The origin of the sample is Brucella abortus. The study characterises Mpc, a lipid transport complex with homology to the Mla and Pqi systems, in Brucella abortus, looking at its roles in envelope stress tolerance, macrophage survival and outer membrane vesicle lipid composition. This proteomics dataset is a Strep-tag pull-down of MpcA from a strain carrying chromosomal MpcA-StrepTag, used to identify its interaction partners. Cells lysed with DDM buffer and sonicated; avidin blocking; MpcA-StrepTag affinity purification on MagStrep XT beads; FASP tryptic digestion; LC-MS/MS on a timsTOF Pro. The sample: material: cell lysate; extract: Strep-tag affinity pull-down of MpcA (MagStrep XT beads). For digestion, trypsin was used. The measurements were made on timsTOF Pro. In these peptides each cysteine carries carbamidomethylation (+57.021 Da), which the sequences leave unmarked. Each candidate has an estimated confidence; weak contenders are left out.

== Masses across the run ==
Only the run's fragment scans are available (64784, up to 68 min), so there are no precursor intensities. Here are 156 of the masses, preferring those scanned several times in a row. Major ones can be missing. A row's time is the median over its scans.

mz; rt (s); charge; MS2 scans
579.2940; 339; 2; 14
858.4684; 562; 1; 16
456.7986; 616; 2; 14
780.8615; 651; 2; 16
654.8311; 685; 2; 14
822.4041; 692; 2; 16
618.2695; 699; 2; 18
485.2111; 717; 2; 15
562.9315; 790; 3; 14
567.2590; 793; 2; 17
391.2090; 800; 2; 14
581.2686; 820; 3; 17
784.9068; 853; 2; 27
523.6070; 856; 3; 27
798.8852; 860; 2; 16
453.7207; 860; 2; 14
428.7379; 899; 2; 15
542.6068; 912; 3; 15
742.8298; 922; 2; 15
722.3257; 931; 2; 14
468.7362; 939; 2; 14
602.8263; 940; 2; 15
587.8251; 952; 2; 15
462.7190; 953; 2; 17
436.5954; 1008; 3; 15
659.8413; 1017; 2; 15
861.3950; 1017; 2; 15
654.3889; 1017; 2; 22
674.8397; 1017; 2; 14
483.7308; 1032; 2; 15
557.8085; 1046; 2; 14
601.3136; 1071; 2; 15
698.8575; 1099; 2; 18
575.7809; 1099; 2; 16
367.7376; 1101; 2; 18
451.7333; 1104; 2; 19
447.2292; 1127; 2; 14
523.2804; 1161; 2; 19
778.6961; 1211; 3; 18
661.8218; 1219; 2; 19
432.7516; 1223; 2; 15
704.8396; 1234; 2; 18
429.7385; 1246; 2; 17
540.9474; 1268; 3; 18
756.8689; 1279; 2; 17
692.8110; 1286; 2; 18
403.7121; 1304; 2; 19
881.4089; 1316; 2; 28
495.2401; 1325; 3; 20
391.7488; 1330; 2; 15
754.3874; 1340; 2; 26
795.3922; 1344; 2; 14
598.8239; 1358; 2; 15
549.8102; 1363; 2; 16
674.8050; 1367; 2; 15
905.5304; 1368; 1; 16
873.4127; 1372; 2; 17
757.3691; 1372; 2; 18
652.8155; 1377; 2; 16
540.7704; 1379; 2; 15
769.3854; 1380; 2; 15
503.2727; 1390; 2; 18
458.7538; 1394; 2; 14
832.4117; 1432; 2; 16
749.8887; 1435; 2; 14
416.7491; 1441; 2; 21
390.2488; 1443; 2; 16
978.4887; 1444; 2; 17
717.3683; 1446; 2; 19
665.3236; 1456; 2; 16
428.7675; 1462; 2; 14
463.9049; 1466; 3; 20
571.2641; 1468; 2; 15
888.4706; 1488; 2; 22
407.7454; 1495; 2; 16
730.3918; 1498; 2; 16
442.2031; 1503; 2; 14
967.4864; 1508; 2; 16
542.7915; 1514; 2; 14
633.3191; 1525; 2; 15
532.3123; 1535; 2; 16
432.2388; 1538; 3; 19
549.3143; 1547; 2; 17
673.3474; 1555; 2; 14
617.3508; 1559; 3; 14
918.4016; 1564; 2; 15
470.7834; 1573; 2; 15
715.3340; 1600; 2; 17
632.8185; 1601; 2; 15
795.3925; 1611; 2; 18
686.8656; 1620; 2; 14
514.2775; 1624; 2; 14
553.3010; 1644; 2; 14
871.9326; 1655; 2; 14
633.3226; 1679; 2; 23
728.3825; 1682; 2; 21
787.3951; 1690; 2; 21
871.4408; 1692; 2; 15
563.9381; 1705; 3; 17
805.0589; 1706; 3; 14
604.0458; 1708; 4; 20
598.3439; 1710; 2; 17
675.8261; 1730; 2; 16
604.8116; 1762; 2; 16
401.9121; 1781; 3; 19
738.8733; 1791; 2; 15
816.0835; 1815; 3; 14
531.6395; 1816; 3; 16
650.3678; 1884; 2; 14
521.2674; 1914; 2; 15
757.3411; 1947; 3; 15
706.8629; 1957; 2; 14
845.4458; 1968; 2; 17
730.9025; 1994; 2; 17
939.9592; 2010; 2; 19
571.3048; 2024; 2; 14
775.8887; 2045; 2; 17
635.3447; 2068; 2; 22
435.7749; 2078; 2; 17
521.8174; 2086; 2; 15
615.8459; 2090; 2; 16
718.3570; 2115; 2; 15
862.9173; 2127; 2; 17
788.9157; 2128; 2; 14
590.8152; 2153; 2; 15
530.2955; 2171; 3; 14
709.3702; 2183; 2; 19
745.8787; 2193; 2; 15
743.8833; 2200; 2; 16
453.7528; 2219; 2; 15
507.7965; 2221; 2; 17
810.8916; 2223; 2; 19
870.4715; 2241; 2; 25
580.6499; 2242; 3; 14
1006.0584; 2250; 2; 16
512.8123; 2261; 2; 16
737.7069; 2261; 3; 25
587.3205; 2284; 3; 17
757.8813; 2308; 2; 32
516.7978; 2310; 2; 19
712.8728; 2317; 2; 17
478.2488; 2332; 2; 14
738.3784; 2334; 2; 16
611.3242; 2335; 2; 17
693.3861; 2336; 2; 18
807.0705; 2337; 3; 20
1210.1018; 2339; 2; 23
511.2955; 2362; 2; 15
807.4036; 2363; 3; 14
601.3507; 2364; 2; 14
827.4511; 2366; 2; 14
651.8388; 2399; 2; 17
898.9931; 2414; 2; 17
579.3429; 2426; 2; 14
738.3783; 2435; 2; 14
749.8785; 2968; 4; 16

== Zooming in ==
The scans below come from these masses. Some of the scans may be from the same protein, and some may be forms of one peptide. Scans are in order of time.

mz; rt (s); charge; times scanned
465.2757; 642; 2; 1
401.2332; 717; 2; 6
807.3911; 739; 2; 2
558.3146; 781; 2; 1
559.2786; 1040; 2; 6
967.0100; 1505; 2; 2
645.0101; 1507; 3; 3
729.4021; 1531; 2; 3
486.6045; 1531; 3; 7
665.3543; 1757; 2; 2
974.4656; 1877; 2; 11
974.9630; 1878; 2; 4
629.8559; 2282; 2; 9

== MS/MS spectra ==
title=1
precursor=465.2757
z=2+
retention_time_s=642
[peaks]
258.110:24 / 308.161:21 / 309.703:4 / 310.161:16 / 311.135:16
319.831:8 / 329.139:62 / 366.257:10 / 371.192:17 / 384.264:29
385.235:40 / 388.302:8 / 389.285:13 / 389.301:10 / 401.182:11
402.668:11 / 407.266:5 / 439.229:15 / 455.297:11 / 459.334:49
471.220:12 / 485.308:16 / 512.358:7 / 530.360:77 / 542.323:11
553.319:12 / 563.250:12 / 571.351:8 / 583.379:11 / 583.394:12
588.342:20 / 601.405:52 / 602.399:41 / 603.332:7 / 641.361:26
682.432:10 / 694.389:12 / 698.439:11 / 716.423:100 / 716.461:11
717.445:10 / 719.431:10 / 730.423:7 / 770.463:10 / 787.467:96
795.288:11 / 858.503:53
Leading candidate: AAADAAAKLK, probability 0.99
Fragment annotation:
258.110: int(AAD)
311.135: b4-H2O
329.139: b4
385.235: y8-H2O^2
459.334: y4
471.220: b6
530.360: y5
601.405: y6
716.423: y7
787.467: y8
858.503: y9

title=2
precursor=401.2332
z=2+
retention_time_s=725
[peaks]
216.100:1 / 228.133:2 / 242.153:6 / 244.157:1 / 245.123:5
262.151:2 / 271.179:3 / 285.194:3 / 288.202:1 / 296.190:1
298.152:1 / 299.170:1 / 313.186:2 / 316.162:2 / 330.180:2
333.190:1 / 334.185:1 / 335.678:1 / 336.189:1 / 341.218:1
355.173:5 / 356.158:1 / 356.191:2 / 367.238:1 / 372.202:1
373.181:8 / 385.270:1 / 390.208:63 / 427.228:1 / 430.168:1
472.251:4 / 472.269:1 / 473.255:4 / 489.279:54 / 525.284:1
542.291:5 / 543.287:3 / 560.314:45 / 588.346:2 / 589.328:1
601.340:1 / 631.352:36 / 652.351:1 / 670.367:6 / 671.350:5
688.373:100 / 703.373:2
Leading candidate: LGAAVGASR, probability 0.99
Fragment annotation:
228.133: int(AVG)
242.153: b3
245.123: y2-NH3
262.151: y2
285.194: a4
299.170: int(GAAV)
313.186: b4
316.162: y3-NH3
333.190: y3
372.202: y4-H2O
373.181: y4-NH3
390.208: y4
472.251: y5-NH3
489.279: y5
543.287: y6-NH3
560.314: y6
631.352: y7
670.367: y8-H2O
671.350: y8-NH3
688.373: y8

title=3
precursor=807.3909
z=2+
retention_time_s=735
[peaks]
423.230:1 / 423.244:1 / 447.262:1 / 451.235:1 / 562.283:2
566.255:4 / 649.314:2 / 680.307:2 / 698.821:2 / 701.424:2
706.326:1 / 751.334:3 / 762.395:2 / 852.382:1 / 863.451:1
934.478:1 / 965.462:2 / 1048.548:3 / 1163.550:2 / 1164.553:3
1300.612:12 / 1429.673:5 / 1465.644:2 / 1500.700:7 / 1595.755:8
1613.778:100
Leading candidate: IAEHDNATLSDQTAK, probability 0.99
Fragment annotation:
423.230: y8-H2O^2
447.262: y4
451.235: b4
562.283: y5
566.255: b5
649.314: y6
680.307: b6
698.821: b13^2
706.326: y13-H2O^2
751.334: b7
762.395: y7
852.382: b8
863.451: y8
934.478: y9
965.462: b9
1163.550: y11
1164.553: y11 isotope
1300.612: y12
1429.673: y13
1500.700: y14
1613.778: parent

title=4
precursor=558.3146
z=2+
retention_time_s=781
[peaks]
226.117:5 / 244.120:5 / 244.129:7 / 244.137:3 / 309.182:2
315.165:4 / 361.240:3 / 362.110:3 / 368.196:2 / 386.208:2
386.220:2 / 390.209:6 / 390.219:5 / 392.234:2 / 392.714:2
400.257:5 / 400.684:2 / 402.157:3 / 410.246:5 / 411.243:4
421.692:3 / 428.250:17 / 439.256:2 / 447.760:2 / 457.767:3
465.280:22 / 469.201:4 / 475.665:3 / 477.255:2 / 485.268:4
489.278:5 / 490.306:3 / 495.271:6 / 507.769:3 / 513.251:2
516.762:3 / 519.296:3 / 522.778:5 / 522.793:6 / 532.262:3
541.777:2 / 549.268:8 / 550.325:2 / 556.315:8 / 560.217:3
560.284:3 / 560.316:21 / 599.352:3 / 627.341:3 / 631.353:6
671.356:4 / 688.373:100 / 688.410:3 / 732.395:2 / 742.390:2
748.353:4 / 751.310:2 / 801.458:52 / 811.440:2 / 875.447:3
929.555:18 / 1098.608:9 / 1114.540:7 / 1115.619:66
Against scan 2, the neutral mass is about 314.16 Da heavier. Shared peaks include that scan's y4, y5, y6, y7 and y8. Moved by the same mass: that scan's b3 to 556.315 (b6 here), b4 to 627.341 (b7 here).
Leading candidate: ADKLGAAVGASR, probability 0.99
Fragment annotation:
244.129: int(DK)
244.137: y2-H2O
315.165: b3
390.209: y4
400.257: a4
428.250: b4
465.280: y10^2
485.268: b5
489.278: y5
522.793: y11^2
556.315: b6
560.316: y6
599.352: a7
627.341: b7
631.353: y7
688.373: y8
801.458: y9
929.555: y10
1115.619: parent

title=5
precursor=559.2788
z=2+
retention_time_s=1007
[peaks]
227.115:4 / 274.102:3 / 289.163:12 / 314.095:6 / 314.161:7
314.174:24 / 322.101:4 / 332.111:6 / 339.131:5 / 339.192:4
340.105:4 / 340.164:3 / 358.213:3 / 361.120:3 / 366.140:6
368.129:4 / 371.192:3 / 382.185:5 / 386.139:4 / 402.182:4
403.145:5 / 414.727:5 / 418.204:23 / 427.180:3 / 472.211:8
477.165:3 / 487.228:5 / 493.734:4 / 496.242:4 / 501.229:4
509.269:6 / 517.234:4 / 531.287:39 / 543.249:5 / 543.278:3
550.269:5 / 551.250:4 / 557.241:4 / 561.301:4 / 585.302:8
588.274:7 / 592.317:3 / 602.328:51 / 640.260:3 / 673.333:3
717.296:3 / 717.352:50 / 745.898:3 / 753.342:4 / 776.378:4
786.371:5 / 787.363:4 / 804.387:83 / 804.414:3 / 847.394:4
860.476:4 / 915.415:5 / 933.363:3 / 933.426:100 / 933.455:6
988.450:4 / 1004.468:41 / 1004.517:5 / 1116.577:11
Leading candidate: LAESDALENR, probability 0.99
Fragment annotation:
274.102: int(SDA)
289.163: y2
314.174: b3
332.111: int(ESD)
403.145: int(AESD)
418.204: y3
493.734: y9-H2O^2
531.287: y4
550.269: parent-H2O^2
585.302: y5-NH3
602.328: y5
717.352: y6
786.371: y7-H2O
787.363: y7-NH3
804.387: y7
915.415: y8-H2O
933.426: y8
1004.468: y9

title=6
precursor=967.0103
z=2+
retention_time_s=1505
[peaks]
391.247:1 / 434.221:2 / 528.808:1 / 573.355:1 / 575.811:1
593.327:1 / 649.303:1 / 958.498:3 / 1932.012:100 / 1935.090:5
Leading candidate: RPIYAGNAIQTVQSTDAK, probability 0.60
Fragment annotation:
434.221: y4
593.327: b11^2
649.303: y6
958.498: parent-NH3^2

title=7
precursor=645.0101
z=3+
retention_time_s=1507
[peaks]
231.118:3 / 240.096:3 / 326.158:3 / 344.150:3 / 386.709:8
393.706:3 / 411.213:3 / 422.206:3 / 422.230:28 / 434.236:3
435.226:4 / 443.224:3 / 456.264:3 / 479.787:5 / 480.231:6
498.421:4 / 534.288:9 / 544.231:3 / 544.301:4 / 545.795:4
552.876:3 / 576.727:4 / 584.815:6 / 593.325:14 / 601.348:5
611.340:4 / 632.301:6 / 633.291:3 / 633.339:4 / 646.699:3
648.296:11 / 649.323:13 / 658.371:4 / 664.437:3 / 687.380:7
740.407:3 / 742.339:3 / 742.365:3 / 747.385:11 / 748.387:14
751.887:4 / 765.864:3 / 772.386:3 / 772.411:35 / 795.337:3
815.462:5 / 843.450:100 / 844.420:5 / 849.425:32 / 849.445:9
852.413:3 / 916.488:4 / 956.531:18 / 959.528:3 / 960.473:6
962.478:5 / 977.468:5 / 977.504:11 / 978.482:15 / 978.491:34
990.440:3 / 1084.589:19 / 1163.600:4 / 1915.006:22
Leading candidate: RPIYAGNAIQTVQSTDAK, probability 0.90
Fragment annotation:
386.709: b7^2
422.230: b8^2
534.288: b10-NH3^2
545.795: y10^2
584.815: b11-NH3^2
593.325: b11^2
601.348: b5
632.301: y6-NH3
649.323: y6
658.371: b6
748.387: y7
772.411: b7
843.450: b8
849.425: y8
956.531: b9
960.473: y9-NH3
977.504: y9
1084.589: b10

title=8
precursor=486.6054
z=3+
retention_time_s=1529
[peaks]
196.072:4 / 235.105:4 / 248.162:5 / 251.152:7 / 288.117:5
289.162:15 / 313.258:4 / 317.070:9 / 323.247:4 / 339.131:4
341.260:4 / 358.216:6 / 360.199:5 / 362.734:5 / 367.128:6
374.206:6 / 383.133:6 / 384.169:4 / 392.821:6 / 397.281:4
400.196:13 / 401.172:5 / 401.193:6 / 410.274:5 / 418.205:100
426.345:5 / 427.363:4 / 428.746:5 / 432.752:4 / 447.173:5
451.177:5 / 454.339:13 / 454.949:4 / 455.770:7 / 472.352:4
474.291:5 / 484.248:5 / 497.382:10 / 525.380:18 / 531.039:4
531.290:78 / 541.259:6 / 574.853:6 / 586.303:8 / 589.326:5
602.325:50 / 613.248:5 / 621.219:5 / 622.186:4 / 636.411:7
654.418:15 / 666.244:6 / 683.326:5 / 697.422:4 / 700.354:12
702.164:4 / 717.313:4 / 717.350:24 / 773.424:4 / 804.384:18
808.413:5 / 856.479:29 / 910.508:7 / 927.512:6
Relative to scan 5, the neutral mass is about 340.25 Da heavier. Recurring here: that scan's y2, y3, y4, y5, y6 and y7. Shifted by that mass: that scan's b3 to 654.418 (b6 here).
Leading candidate: KVLLAESDALENR, probability 0.99
Fragment annotation:
288.117: int(AES)
289.162: y2
313.258: a3
323.247: b3-H2O
341.260: b3
397.281: int(VLLA)
400.196: y3-H2O
401.172: y3-NH3
418.205: y3
426.345: a4
428.746: b8^2
454.339: b4
497.382: a5
525.380: b5
531.290: y4
602.325: y5
636.411: b6-H2O
654.418: b6
717.350: y6
804.384: y7
856.479: b8
927.512: b9

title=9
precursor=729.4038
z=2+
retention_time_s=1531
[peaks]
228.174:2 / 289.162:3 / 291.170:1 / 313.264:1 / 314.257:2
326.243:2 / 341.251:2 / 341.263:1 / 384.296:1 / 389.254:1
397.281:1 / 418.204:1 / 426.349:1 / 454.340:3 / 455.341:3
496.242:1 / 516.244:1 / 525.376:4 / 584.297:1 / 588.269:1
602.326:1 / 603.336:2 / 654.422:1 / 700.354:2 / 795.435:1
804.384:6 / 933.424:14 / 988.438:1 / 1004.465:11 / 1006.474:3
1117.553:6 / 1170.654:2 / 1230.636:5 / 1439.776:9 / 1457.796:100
The same neutral mass as scan 8, at another charge and at about the same time. The peaks in common include that scan's b3, b4, b5, b6, y2, y3, y5 and y7.
Leading candidate: KVLLAESDALENR, probability 0.99
Fragment annotation:
228.174: b2
289.162: y2
313.264: a3
326.243: int(VLL)
341.251: b3
397.281: int(VLLA)
418.204: y3
454.340: b4
525.376: b5
602.326: y5
654.422: b6
804.384: y7
933.424: y8
1004.465: y9
1117.553: y10
1230.636: y11
1457.796: parent

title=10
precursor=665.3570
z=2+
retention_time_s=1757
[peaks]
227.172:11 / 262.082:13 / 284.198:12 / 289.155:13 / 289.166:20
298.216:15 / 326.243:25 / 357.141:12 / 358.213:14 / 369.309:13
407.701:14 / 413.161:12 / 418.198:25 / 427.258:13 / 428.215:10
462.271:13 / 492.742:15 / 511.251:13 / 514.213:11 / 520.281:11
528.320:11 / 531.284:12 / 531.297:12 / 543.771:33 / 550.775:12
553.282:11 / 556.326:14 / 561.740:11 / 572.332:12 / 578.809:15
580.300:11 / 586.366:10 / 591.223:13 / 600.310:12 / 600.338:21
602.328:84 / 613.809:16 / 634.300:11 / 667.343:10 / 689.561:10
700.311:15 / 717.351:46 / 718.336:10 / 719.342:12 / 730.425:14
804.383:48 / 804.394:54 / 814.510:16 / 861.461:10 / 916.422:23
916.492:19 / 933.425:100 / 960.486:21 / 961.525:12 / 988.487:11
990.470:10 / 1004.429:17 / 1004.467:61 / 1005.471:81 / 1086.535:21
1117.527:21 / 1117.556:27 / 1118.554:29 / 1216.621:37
Relative to scan 9, this peptide measures about 128.09 Da lighter. Recurring here: that scan's y2, y3, y5, y7, y8, y9 and y10. Moved by the same mass: scan 9's b4 to 326.243 (b3 here).
Leading candidate: VLLAESDALENR, probability 0.99
Fragment annotation:
289.166: y2
326.243: b3
418.198: y3
428.215: int(ALEN)
531.284: y4
550.775: y10-NH3^2
602.328: y5
717.351: y6
804.383: y7
933.425: y8
1004.467: y9
1117.556: y10
1118.554: y10 isotope

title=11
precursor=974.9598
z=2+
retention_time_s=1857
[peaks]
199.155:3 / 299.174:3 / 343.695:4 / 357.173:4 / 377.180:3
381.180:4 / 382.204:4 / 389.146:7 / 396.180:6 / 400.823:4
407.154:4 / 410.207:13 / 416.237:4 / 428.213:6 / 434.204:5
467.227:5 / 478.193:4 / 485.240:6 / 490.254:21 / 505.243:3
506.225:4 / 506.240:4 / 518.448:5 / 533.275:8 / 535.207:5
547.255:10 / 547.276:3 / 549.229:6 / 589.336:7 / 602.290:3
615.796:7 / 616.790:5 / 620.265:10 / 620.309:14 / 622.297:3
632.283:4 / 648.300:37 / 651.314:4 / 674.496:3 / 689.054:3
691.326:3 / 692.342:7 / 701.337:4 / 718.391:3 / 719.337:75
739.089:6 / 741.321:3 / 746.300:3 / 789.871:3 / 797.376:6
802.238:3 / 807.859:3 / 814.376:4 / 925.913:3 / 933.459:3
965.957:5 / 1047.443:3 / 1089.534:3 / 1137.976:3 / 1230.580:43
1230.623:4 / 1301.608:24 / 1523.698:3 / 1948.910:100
Leading candidate: AAVDAGYAPN(deam)DWQVGQTGK, probability 0.60; AAVDAGYAPNDWQ(deam)VGQTGK, probability 0.20
Positional isomers that this scan does not fully resolve.
Fragment annotation under the best match:
357.173: b4
407.154: int(DAGY)
410.207: b5-H2O
428.213: b5
467.227: b6-H2O
485.240: b6
490.254: y5
589.336: y6
615.796: y11^2
620.309: a7
648.300: b7
651.314: y12^2
701.337: b8-H2O
719.337: b8
741.321: int(PN(deam)DWQV)
965.957: parent-H2O^2
1230.580: y11
1301.608: y12
1948.910: parent

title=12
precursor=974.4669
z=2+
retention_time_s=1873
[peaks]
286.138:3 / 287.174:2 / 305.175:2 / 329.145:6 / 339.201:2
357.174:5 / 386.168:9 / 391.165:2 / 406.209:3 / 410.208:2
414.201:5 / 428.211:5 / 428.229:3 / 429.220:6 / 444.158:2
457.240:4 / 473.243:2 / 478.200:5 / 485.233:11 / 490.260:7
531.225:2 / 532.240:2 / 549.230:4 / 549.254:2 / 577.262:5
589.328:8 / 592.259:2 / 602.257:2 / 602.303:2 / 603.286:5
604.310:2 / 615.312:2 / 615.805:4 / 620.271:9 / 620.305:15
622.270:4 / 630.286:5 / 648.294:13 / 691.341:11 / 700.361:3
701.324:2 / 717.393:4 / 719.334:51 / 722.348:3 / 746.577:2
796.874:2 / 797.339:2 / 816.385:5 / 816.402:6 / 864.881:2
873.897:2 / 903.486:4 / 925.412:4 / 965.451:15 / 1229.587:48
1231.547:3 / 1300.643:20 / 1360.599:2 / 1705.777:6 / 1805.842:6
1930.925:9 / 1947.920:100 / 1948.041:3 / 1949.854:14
Leading candidate: AAVDAGYAPNDWQVGQTGK, probability 0.99
Fragment annotation:
286.138: int(AVD)
287.174: y3-H2O
357.174: b4
410.208: b5-H2O
428.211: b5
457.240: a6
473.243: y5-NH3
485.233: b6
490.260: y5
589.328: y6
620.305: a7
630.286: b7-H2O
648.294: b7
691.341: a8
700.361: y7-NH3
701.324: b8-H2O
717.393: y7
719.334: b8
816.385: b9
965.451: parent-H2O^2
1229.587: y11
1231.547: b12
1300.643: y12
1805.842: y17
1947.920: parent

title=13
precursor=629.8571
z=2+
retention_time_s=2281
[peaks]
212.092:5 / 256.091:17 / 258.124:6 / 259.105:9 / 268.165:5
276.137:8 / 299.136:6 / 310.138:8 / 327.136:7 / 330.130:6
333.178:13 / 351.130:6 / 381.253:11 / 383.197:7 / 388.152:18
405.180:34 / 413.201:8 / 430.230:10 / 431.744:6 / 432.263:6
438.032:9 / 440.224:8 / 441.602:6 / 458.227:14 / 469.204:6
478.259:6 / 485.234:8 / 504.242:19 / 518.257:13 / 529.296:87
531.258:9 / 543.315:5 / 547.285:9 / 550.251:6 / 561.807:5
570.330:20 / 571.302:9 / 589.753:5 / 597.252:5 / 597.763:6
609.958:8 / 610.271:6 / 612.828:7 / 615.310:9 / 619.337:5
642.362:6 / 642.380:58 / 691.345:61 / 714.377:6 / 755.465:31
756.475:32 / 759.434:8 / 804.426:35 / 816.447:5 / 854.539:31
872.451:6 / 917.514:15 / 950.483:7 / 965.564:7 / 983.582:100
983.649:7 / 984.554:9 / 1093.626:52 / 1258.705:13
Leading candidate: FQEVILPVADK, probability 0.99
Fragment annotation:
258.124: b2-H2O
259.105: b2-NH3
268.165: int(PVA)
276.137: b2
333.178: y3
381.253: int(LPVA)
388.152: b3-NH3
405.180: b3
504.242: b4
529.296: y5
642.380: y6
755.465: y7
854.539: y8
965.564: y9-H2O
983.582: y9
1093.626: y10-H2O
1258.705: parent

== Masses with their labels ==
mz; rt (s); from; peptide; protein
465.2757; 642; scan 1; AAADAAAKLK; etfA
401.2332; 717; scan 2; LGAAVGASR; etfA
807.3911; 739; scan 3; IAEHDNATLSDQTAK; etfA
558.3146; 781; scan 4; ADKLGAAVGASR; etfA
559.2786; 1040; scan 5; LAESDALENR; etfA
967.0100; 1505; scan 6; RPIYAGNAIQTVQSTDAK (uncertain); etfA, if the peptide is right
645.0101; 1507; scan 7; RPIYAGNAIQTVQSTDAK; etfA
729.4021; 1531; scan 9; KVLLAESDALENR; etfA
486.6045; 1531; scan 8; KVLLAESDALENR; etfA
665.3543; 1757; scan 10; VLLAESDALENR; etfA
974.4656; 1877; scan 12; AAVDAGYAPNDWQVGQTGK; etfA
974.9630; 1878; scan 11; AAVDAGYAPN(deam)DWQVGQTGK (site uncertain); etfA
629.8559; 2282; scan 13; FQEVILPVADK; etfA

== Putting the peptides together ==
- Scans 1, 2, 3, 4, 5, 7, 8, 9, 10, 11, 12 and 13: 10 peptides of Electron transfer flavoprotein subunit alpha (etfA, Q57AT4). These scans cover residues 6-20, 43-52, 56-68, 125-142 and 209-247 of its 309 residues. Scan 6 may belong here too.